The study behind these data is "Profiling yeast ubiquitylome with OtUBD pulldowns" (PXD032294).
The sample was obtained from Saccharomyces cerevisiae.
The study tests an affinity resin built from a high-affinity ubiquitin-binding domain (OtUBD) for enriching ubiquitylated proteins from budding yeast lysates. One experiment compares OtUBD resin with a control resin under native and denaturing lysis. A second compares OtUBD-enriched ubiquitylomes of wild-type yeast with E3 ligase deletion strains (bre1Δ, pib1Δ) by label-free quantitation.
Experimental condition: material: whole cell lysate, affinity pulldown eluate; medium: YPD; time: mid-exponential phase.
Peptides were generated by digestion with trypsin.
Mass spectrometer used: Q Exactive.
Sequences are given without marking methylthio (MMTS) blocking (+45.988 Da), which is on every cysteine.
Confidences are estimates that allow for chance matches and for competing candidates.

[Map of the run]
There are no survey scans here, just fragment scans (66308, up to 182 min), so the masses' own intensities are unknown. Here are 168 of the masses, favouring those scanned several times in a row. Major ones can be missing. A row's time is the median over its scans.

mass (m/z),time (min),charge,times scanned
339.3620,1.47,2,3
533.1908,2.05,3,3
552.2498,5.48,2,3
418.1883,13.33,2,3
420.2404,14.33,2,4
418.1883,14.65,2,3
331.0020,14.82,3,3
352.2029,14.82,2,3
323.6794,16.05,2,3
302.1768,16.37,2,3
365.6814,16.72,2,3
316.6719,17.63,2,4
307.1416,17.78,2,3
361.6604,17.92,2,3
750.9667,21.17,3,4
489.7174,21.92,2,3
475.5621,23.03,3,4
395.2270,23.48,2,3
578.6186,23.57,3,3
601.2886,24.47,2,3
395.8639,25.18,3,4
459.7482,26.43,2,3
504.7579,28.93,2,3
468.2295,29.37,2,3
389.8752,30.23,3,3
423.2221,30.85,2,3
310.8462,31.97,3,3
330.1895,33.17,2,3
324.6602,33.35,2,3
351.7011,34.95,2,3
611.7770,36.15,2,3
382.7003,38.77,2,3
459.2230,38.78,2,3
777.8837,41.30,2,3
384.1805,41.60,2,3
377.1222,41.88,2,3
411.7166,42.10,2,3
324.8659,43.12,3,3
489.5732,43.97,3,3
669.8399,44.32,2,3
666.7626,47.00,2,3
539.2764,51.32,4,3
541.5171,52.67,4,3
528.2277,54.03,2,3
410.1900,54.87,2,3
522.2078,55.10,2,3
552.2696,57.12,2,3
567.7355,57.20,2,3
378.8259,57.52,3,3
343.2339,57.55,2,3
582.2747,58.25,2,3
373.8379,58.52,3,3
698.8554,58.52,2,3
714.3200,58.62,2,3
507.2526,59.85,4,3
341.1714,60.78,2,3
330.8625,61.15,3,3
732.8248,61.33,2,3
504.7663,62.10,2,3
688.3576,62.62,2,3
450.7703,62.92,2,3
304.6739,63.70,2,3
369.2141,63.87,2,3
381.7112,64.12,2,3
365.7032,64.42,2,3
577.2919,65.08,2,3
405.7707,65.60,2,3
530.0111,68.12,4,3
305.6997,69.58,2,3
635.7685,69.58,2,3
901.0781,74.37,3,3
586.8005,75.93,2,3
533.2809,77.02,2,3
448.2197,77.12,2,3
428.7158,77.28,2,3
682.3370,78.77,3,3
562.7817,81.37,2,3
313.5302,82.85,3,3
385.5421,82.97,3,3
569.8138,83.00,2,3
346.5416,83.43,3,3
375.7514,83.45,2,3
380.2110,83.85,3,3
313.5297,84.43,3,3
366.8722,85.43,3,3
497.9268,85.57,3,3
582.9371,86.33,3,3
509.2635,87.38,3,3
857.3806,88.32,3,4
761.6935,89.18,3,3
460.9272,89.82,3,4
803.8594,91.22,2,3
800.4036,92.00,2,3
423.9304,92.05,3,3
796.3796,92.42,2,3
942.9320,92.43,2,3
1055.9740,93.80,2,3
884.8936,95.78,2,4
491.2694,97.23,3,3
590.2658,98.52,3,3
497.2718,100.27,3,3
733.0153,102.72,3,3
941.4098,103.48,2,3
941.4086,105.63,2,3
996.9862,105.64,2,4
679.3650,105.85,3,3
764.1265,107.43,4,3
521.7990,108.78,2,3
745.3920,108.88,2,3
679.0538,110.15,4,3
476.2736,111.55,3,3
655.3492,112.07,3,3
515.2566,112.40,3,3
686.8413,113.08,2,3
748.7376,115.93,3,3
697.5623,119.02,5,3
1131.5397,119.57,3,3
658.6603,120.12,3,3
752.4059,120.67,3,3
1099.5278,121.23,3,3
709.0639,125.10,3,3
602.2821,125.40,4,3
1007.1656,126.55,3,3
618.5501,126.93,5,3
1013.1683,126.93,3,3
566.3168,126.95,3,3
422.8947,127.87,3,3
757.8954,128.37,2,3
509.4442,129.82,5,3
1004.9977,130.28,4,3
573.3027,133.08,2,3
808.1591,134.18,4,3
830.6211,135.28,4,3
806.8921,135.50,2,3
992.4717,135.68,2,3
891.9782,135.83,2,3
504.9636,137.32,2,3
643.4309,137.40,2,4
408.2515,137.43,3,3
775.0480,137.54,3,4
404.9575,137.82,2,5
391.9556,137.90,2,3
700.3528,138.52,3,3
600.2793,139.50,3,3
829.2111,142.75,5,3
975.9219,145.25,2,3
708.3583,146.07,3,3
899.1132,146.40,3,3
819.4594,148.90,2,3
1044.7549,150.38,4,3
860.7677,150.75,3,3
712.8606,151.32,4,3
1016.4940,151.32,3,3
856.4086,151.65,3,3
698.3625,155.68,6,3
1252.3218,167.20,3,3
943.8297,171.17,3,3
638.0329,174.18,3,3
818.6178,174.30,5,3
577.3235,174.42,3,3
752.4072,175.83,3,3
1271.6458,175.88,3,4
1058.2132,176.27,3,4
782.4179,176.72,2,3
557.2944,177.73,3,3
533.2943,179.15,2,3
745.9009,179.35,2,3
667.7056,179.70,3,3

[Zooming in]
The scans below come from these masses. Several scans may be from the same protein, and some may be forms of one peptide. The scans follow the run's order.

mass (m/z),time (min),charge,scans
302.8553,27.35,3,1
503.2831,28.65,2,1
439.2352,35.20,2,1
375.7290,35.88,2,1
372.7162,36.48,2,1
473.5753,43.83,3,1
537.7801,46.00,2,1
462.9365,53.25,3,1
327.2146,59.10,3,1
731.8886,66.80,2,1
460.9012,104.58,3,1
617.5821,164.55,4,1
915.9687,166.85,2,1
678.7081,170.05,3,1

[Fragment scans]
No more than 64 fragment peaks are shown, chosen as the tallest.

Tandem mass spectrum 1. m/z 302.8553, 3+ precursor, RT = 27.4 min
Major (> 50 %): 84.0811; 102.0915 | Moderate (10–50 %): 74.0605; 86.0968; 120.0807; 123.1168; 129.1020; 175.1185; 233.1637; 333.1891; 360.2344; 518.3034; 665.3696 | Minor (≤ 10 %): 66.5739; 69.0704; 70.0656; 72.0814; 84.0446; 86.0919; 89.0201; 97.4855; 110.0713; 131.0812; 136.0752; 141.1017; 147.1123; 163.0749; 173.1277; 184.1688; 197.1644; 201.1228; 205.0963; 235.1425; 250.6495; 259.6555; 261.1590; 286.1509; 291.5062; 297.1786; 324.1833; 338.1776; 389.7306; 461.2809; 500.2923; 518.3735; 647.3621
Fragment annotation: 175.1185 -> y_1 | 360.2344 -> y_3 | 461.2809 -> y_4 | 518.3034 -> y_5 | 259.6555 -> y_5(2+) | 665.3696 -> y_6 | 333.1891 -> y_6(2+) | 389.7306 -> y_7(2+) | 500.2923 -> y_5-H2O | 250.6495 -> y_5-H2O(2+) | 647.3621 -> y_6-H2O | 324.1833 -> y_6-H2O(2+) | 297.1786 -> parent-NH3(3+) | 74.0605 -> Imm-T | 84.0811 -> Imm-K-NH3 | 86.0968 -> Imm-L/I | 120.0807 -> Imm-F
Match: KIFGTGKR (prob. 99%)
From: Small ribosomal subunit protein eS24A (RPS24A, P0CX31)

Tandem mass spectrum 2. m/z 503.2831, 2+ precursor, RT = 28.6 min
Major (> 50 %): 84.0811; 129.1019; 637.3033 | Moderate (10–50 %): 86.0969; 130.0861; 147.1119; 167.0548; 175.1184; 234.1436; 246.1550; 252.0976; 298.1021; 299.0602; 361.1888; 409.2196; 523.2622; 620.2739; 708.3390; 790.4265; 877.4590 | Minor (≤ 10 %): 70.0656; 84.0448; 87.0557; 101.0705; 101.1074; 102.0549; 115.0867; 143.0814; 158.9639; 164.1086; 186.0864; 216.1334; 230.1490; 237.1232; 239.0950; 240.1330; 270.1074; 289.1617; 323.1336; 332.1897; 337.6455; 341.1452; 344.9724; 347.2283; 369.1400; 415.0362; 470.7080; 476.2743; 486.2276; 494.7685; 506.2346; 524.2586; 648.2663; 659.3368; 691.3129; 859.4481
Fragment annotation: 147.1119 -> y_1 | 234.1436 -> y_2 | 347.2283 -> y_3 | 476.2743 -> y_4 | 790.4265 -> y_7 | 877.4590 -> y_8 | 216.1334 -> b_2 | 659.3368 -> b_6 | 859.4481 -> b_8 | 129.1019 -> y_1-H2O | 130.0861 -> y_1-NH3 | 101.1074 -> a_1 | 494.7685 -> parent-NH3(2+) | 84.0448 -> Imm-E-H2O | 84.0811 -> Imm-K-NH3 | 86.0969 -> Imm-L/I | 87.0557 -> Imm-N | 102.0549 -> Imm-E
Match: KSTNVEISK (prob. 99%)
From: Transcription elongation factor S-II (DST1, P07273)

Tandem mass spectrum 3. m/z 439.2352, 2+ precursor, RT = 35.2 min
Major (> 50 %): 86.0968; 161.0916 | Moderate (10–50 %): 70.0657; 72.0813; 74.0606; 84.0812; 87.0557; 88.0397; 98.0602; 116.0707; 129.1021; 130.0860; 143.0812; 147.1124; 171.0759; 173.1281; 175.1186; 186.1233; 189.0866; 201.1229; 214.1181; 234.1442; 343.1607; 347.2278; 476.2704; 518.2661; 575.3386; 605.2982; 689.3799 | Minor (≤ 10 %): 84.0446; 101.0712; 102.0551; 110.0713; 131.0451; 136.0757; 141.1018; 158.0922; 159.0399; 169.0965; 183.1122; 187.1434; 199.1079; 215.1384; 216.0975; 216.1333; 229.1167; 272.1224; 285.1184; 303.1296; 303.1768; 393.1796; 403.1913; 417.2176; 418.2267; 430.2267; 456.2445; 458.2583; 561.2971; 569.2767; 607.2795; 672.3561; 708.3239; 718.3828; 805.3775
Compared with scan 2, this peptide measures about 128.10 Da lighter. Recurring here: that scan's y_1, y_2, y_3 and y_4.
Fragment annotation: 147.1124 -> y_1 | 234.1442 -> y_2 | 347.2278 -> y_3 | 476.2704 -> y_4 | 575.3386 -> y_5 | 689.3799 -> y_6 | 189.0866 -> b_2 | 303.1296 -> b_3 | 129.1021 -> y_1-H2O | 130.0860 -> y_1-NH3 | 216.1333 -> y_2-H2O | 458.2583 -> y_4-H2O | 672.3561 -> y_6-NH3 | 171.0759 -> b_2-H2O | 285.1184 -> b_3-H2O | 161.0916 -> a_2 | 430.2267 -> parent-H2O(2+) | 173.1281 -> int(IS-CO) | 183.1122 -> int(IS-H2O) | 186.1233 -> int(NV-CO) | 201.1229 -> int(IS) | 214.1181 -> int(NV) | 216.0975 -> int(TN) | 229.1167 -> int(VE) | 343.1607 -> int(NVE) | 456.2445 -> int(NVEI) | 72.0813 -> Imm-V | 74.0606 -> Imm-T | 84.0446 -> Imm-E-H2O | 84.0812 -> Imm-K-NH3 | 86.0968 -> Imm-L/I | 87.0557 -> Imm-N | 102.0551 -> Imm-E
Match: STNVEISK (prob. 99%)
From: Transcription elongation factor S-II (DST1, P07273)

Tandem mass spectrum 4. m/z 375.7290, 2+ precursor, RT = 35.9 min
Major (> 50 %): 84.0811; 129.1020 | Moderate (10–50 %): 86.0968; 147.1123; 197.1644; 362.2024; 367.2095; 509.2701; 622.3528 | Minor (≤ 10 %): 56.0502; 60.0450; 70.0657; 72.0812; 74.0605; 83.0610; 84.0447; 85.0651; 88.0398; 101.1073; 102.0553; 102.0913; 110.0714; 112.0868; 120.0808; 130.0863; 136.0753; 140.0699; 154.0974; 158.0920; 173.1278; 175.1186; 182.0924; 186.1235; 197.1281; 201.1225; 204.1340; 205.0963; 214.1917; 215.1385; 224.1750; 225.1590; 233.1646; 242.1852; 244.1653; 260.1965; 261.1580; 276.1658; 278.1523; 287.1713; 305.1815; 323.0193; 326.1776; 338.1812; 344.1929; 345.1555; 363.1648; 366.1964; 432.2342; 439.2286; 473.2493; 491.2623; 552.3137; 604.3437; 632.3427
Compared with scan 1, this peptide measures about 156.10 Da lighter. Moved by the same mass: that scan's y_3 to 204.1340 (y_2 here), y_4 to 305.1815 (y_3 here), y_5 to 362.2024 (y_4 here), y_6 to 509.2701 (y_5 here).
Fragment annotation: 147.1123 -> y_1 | 204.1340 -> y_2 | 305.1815 -> y_3 | 362.2024 -> y_4 | 509.2701 -> y_5 | 622.3528 -> y_6 | 242.1852 -> b_2 | 604.3437 -> b_6 | 129.1020 -> y_1-H2O | 130.0863 -> y_1-NH3 | 186.1235 -> y_2-H2O | 287.1713 -> y_3-H2O | 344.1929 -> y_4-H2O | 491.2623 -> y_5-H2O | 224.1750 -> b_2-H2O | 225.1590 -> b_2-NH3 | 101.1073 -> a_1 | 214.1917 -> a_2 | 363.1648 -> int(FGTG) | 74.0605 -> Imm-T | 84.0811 -> Imm-K-NH3 | 86.0968 -> Imm-L/I | 120.0808 -> Imm-F
Match: KIFGTGK (prob. 99%)
From: Small ribosomal subunit protein eS24A (RPS24A, P0CX31)

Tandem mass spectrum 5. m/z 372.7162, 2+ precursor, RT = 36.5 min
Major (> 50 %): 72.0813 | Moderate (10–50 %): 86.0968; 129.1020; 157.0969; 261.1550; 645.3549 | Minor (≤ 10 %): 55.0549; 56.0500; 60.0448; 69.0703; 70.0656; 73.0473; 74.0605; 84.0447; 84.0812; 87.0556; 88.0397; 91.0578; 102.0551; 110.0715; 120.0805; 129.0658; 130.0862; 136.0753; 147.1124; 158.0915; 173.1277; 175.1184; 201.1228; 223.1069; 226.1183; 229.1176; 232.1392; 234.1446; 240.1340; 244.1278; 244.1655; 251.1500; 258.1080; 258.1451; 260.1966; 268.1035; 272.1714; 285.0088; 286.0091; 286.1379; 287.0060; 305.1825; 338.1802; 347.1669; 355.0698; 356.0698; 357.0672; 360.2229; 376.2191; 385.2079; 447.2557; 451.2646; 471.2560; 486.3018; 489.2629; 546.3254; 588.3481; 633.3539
Fragment annotation: 147.1124 -> y_1 | 261.1550 -> y_2 | 360.2229 -> y_3 | 489.2629 -> y_4 | 645.3549 -> y_6 | 157.0969 -> b_2 | 385.2079 -> b_4 | 130.0862 -> y_1-NH3 | 244.1278 -> y_2-NH3 | 471.2560 -> y_4-H2O | 129.1020 -> a_2 | 201.1228 -> int(VE-CO) | 229.1176 -> int(VE) | 286.1379 -> int(GVE) | 72.0813 -> Imm-V | 84.0447 -> Imm-E-H2O | 84.0812 -> Imm-K-NH3 | 87.0556 -> Imm-N | 102.0551 -> Imm-E
Match: VGVEVNK (prob. 99%)
From: Transcription elongation factor S-II (DST1, P07273)

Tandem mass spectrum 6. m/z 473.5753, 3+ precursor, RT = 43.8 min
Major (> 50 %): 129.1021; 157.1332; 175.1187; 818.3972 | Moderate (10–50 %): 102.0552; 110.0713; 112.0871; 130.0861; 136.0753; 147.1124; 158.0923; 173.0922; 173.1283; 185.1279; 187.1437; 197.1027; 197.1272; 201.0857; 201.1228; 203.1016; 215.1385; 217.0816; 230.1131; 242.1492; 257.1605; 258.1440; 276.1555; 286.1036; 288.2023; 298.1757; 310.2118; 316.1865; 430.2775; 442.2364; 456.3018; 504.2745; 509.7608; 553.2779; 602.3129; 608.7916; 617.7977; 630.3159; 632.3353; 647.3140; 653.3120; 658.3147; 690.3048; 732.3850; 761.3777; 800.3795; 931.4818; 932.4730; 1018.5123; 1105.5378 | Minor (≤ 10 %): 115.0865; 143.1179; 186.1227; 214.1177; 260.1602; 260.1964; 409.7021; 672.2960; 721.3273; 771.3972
Fragment annotation: 147.1124 -> y_1 | 276.1555 -> y_2 | 203.1016 -> y_3(2+) | 632.3353 -> y_5 | 761.3777 -> y_6 | 818.3972 -> y_7 | 409.7021 -> y_7(2+) | 931.4818 -> y_8 | 1018.5123 -> y_9 | 509.7608 -> y_9(2+) | 1105.5378 -> y_10 | 553.2779 -> y_10(2+) | 617.7977 -> y_11(2+) | 653.3120 -> y_12(2+) | 185.1279 -> b_2 | 129.1021 -> y_1-H2O | 130.0861 -> y_1-NH3 | 258.1440 -> y_2-H2O | 608.7916 -> y_11-H2O(2+) | 157.1332 -> a_2 | 102.0552 -> Imm-E | 112.0871 -> Imm-R-NH3
Match: LAESSIGEAREEK (prob. 99%)
From: Translation machinery-associated protein 22 (TMA22, P47089)
Probably co-isolated: GRLDSELR, charge 2, m/z 473.26; its peaks: 175.1187 -> y_1 | 288.2023 -> y_2 | 442.2364 -> b_4 | 504.2745 -> y_4 | 658.3147 -> b_6 | 732.3850 -> y_6 | 771.3972 -> b_7

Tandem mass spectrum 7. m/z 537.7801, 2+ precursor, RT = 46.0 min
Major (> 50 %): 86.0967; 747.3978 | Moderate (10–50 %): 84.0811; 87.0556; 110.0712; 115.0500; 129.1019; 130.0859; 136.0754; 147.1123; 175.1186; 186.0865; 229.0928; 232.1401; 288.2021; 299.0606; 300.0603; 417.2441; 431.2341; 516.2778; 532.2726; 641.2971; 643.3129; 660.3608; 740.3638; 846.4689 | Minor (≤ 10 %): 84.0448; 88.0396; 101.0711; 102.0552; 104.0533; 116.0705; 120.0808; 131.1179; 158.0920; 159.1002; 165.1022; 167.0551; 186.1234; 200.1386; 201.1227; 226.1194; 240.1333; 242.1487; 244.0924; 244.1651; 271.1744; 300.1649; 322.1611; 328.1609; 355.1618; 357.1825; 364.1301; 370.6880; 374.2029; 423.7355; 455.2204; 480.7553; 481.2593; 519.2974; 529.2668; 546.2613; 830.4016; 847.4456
Fragment annotation: 175.1186 -> y_1 | 288.2021 -> y_2 | 417.2441 -> y_3 | 532.2726 -> y_4 | 660.3608 -> y_5 | 747.3978 -> y_6 | 374.2029 -> y_6(2+) | 846.4689 -> y_7 | 423.7355 -> y_7(2+) | 480.7553 -> y_8(2+) | 115.0500 -> b_1 | 229.0928 -> b_2 | 328.1609 -> b_3 | 158.0920 -> y_1-NH3 | 271.1744 -> y_2-NH3 | 87.0556 -> a_1 | 300.1649 -> a_3 | 529.2668 -> parent-NH3(2+) | 84.0448 -> Imm-E-H2O | 84.0811 -> Imm-K-NH3 | 86.0967 -> Imm-L/I | 88.0396 -> Imm-D | 102.0552 -> Imm-E | 481.2593 -> y_8(2+) M+1
Match: [Carbamyl]-ANVSKDELR (prob. 90%)
From: Small ribosomal subunit protein eS24A (RPS24A, P0CX31)

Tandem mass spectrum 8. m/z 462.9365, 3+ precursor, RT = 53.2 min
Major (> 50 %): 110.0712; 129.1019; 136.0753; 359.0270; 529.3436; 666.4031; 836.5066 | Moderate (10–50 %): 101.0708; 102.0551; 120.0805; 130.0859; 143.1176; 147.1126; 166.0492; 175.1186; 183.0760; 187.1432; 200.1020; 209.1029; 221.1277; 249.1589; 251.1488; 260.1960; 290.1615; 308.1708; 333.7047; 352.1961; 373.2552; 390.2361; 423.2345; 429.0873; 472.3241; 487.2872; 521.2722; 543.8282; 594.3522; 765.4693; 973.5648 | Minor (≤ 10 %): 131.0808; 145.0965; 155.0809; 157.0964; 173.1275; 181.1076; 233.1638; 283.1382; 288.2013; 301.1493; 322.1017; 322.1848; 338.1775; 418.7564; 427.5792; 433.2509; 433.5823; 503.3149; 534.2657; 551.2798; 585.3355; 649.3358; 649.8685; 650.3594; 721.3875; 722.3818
Fragment annotation: 175.1186 -> y_1 | 373.2552 -> y_3 | 472.3241 -> y_4 | 529.3436 -> y_5 | 666.4031 -> y_6 | 333.7047 -> y_6(2+) | 765.4693 -> y_7 | 836.5066 -> y_8 | 418.7564 -> y_8(2+) | 973.5648 -> y_9 | 487.2872 -> y_9(2+) | 543.8282 -> y_10(2+) | 594.3522 -> y_11(2+) | 200.1020 -> b_2 | 301.1493 -> b_3 | 649.8685 -> y_12-NH3(2+) | 183.0760 -> b_2-NH3 | 283.1382 -> b_3-H2O | 534.2657 -> b_5-NH3 | 352.1961 -> b_7-H2O(2+) | 129.1019 -> int(GV-CO) | 157.0964 -> int(GV) | 181.1076 -> int(HA-CO) | 209.1029 -> int(HA) | 251.1488 -> int(LH) | 308.1708 -> int(HAV) | 322.1848 -> int(LHA) | 423.2345 -> int(TLHA) | 101.0708 -> Imm-Q | 110.0712 -> Imm-H
Match: AQTLHAVHGVVVR (prob. 99%)
From: Uncharacterized membrane protein YDR090C (YDR090C, Q03193)

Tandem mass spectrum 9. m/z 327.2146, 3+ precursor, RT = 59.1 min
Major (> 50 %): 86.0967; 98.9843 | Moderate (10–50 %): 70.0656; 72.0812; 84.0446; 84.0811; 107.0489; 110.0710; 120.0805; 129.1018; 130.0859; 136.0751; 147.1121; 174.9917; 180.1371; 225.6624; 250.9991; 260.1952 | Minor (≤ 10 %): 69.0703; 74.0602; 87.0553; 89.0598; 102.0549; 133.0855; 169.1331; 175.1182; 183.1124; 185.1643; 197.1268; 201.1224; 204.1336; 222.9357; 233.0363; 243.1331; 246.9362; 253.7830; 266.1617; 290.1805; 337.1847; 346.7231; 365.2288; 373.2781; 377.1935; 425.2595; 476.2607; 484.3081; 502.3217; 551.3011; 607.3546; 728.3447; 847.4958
Fragment annotation: 147.1121 -> y_1 | 74.0602 -> y_1(2+) | 260.1952 -> y_2 | 373.2781 -> y_3 | 502.3217 -> y_4 | 266.1617 -> b_2 | 365.2288 -> b_3 | 607.3546 -> b_5 | 129.1018 -> y_1-H2O | 130.0859 -> y_1-NH3 | 484.3081 -> y_4-H2O | 72.0812 -> Imm-V | 84.0446 -> Imm-E-H2O | 84.0811 -> Imm-K-NH3 | 86.0967 -> Imm-L/I | 102.0549 -> Imm-E | 110.0710 -> Imm-H
Match: HKVIELLK (prob. 99%)
From: Importin subunit beta-4 (KAP123, P40069)

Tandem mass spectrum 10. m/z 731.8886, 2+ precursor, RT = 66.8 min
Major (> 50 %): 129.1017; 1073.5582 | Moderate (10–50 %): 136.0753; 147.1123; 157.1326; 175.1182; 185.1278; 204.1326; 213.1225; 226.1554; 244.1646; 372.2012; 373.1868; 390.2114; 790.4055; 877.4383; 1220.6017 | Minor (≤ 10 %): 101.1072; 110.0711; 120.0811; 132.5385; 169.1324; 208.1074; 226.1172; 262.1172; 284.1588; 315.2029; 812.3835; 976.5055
Fragment annotation: 147.1123 -> y_1 | 244.1646 -> y_2 | 315.2029 -> y_3 | 790.4055 -> y_7 | 877.4383 -> y_8 | 976.5055 -> y_9 | 1073.5582 -> y_10 | 390.2114 -> b_3 | 129.1017 -> y_1-H2O | 226.1554 -> y_2-H2O | 226.1172 -> b_2-NH3 | 372.2012 -> b_3-H2O | 373.1868 -> b_3-NH3 | 101.1072 -> a_1 | 262.1172 -> int(NF) | 284.1588 -> int(PVS) | 120.0811 -> Imm-F | 136.0753 -> Imm-Y
Match: KNFPVSPNYTAPK (prob. 99%)
From: C-22 sterol desaturase ERG5 (ERG5, P54781)

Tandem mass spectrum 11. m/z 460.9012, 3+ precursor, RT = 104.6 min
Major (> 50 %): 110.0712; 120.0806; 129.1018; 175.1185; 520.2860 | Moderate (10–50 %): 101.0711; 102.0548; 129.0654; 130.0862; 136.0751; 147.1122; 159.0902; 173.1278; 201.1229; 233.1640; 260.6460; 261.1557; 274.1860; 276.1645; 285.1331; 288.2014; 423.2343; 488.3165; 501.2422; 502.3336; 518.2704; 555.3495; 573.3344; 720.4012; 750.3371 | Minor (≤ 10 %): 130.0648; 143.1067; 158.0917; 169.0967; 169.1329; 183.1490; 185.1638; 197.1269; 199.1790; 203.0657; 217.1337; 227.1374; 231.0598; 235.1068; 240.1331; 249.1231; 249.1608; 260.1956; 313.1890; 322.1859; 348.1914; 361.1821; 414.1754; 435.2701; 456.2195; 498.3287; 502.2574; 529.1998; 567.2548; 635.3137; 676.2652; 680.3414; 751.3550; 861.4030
Fragment annotation: 175.1185 -> y_1 | 276.1645 -> y_2 | 423.2343 -> y_3 | 520.2860 -> y_4 | 260.6460 -> y_4(2+) | 635.3137 -> y_5 | 750.3371 -> y_6 | 518.2704 -> b_4 | 861.4030 -> b_7 | 158.0917 -> y_1-NH3 | 240.1331 -> b_2-NH3 | 120.0806 -> b_2-H2O(2+) | 501.2422 -> b_4-NH3 | 101.0711 -> Imm-Q
Match: KQNFLDDPFTR (prob. 99%)
From: Choline-phosphate cytidylyltransferase (PCT1, P13259)

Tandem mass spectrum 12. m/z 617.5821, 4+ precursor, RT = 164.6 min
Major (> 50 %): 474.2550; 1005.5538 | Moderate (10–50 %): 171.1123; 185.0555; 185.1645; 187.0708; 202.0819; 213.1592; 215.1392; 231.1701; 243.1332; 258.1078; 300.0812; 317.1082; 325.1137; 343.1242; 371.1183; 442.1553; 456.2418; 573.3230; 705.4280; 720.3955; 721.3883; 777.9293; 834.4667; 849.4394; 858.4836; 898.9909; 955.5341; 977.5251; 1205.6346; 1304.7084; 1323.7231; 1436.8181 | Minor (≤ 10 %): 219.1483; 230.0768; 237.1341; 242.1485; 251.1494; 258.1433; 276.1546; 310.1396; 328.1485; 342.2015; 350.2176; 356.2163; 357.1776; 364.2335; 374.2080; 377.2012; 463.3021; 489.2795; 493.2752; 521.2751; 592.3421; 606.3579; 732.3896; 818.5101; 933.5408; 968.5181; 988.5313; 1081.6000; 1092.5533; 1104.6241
Fragment annotation: 276.1546 -> y_2 | 377.2012 -> y_3 | 474.2550 -> y_4 | 573.3230 -> y_5 | 720.3955 -> y_6 | 849.4394 -> y_7 | 977.5251 -> y_8 | 1092.5533 -> y_9 | 1205.6346 -> y_10 | 1304.7084 -> y_11 | 721.3883 -> y_12(2+) | 777.9293 -> y_13(2+) | 834.4667 -> y_14(2+) | 898.9909 -> y_15(2+) | 955.5341 -> y_16(2+) | 202.0819 -> b_2 | 317.1082 -> b_3 | 258.1433 -> y_2-H2O | 456.2418 -> y_4-H2O | 185.0555 -> b_2-NH3 | 300.0812 -> b_3-NH3 | 371.1183 -> b_4-NH3 | 442.1553 -> b_5-NH3 | 988.5313 -> b_18-H2O(2+) | 171.1123 -> int(AV) | 185.1645 -> int(VL-CO) | 187.0708 -> int(DA) | 213.1592 -> int(VL) | 215.1392 -> int(LE-CO) | 230.0768 -> int(ND) | 237.1341 -> int(HV) | 242.1485 -> int(AAV) | 243.1332 -> int(LE) | 251.1494 -> int(LH) | 258.1078 -> int(DAA) | 310.1396 -> int(PTE-H2O) | 328.1485 -> int(PTE) | 342.2015 -> int(VLE) | 350.2176 -> int(LHV) | 356.2163 -> int(LEI) | 357.1776 -> int(DAAV) | 364.2335 -> int(ILH) | 463.3021 -> int(ILHV) | 493.2752 -> int(EILH)
Match: SNDAAVLEILHVLDKEFVPTEK (prob. 99%)
From: Transcription elongation factor S-II (DST1, P07273)

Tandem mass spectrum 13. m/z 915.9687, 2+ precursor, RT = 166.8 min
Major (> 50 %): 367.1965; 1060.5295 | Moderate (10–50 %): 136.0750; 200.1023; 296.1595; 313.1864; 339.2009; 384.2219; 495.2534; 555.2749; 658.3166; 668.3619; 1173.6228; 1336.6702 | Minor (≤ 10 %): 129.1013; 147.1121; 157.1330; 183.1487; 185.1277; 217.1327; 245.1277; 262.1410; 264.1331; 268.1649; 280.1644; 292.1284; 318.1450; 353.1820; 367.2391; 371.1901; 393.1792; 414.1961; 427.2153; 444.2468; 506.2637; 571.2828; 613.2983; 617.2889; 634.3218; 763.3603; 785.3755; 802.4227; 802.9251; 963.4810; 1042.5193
Fragment annotation: 147.1121 -> y_1 | 262.1410 -> y_2 | 393.1792 -> y_3 | 506.2637 -> y_4 | 634.3218 -> y_5 | 763.3603 -> y_6 | 963.4810 -> y_8 | 1060.5295 -> y_9 | 1173.6228 -> y_10 | 1336.6702 -> y_11 | 296.1595 -> b_3 | 367.1965 -> b_4 | 495.2534 -> b_5 | 658.3166 -> b_6 | 129.1013 -> y_1-H2O | 617.2889 -> y_5-NH3 | 1042.5193 -> y_9-H2O | 268.1649 -> a_3 | 339.2009 -> a_4 | 157.1330 -> int(AL-CO) | 185.1277 -> int(AL) | 200.1023 -> int(AQ) | 264.1331 -> int(QY-CO) | 292.1284 -> int(QY) | 313.1864 -> int(LAQ) | 353.1820 -> int(LEQ-H2O) | 371.1901 -> int(LEQ) | 384.2219 -> int(ALAQ) | 427.2153 -> int(PSLE) | 555.2749 -> int(PSLEQ) | 668.3619 -> int(PSLEQI) | 136.0750 -> Imm-Y
Match: [Gln->pyro-Glu]-QALAQYLPSLEQIMDK (prob. 99%)
From: C-22 sterol desaturase ERG5 (ERG5, P54781)

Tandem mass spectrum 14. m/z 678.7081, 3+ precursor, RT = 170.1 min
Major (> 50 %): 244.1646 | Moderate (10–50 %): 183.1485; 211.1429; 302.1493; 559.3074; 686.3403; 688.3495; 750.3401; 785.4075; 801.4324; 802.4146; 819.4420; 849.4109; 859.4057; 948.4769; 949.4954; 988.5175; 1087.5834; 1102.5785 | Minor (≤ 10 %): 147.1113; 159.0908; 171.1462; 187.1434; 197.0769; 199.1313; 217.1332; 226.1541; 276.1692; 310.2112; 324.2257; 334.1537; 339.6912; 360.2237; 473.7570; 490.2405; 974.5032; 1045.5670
Fragment annotation: 147.1113 -> y_1 | 244.1646 -> y_2 | 559.3074 -> y_5 | 688.3495 -> y_6 | 801.4324 -> y_7 | 1102.5785 -> y_10 | 276.1692 -> b_2 | 819.4420 -> b_6 | 226.1541 -> y_2-H2O | 302.1493 -> int(GPF) | 324.2257 -> int(PII) | 159.0908 -> Imm-W
Match: FKFWPIIGPFLESLDPK (prob. 99%)
From: C-22 sterol desaturase ERG5 (ERG5, P54781)

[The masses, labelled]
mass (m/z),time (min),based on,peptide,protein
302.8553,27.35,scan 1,KIFGTGKR,RPS24A
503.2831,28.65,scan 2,KSTNVEISK,DST1
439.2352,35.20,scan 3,STNVEISK,DST1
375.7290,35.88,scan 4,KIFGTGK,RPS24A
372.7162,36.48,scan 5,VGVEVNK,DST1
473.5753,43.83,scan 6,LAESSIGEAREEK,TMA22
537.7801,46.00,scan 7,[Carbamyl]-ANVSKDELR,RPS24A
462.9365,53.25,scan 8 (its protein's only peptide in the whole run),AQTLHAVHGVVVR,YDR090C (rests on one peptide)
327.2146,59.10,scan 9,HKVIELLK,KAP123
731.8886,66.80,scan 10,KNFPVSPNYTAPK,ERG5
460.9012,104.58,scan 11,KQNFLDDPFTR,PCT1
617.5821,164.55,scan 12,SNDAAVLEILHVLDKEFVPTEK,DST1
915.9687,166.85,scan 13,[Gln->pyro-Glu]-QALAQYLPSLEQIMDK,ERG5
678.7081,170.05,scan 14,FKFWPIIGPFLESLDPK,ERG5

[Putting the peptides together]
- Scans 1, 4 and 7: 3 peptides of Small ribosomal subunit protein eS24A (RPS24A, P0CX31). These scans cover residues 33-41 and 117-124 of its 135 residues.
- Scans 2, 3, 5 and 12: 4 peptides of Transcription elongation factor S-II (DST1, P07273). These scans cover residues 18-39, 46-52 and 55-63 of its 309 residues.
- Scans 10, 13 and 14: 3 peptides of C-22 sterol desaturase ERG5 (ERG5, P54781). These scans cover residues 76-92, 173-188 and 412-424 of its 538 residues.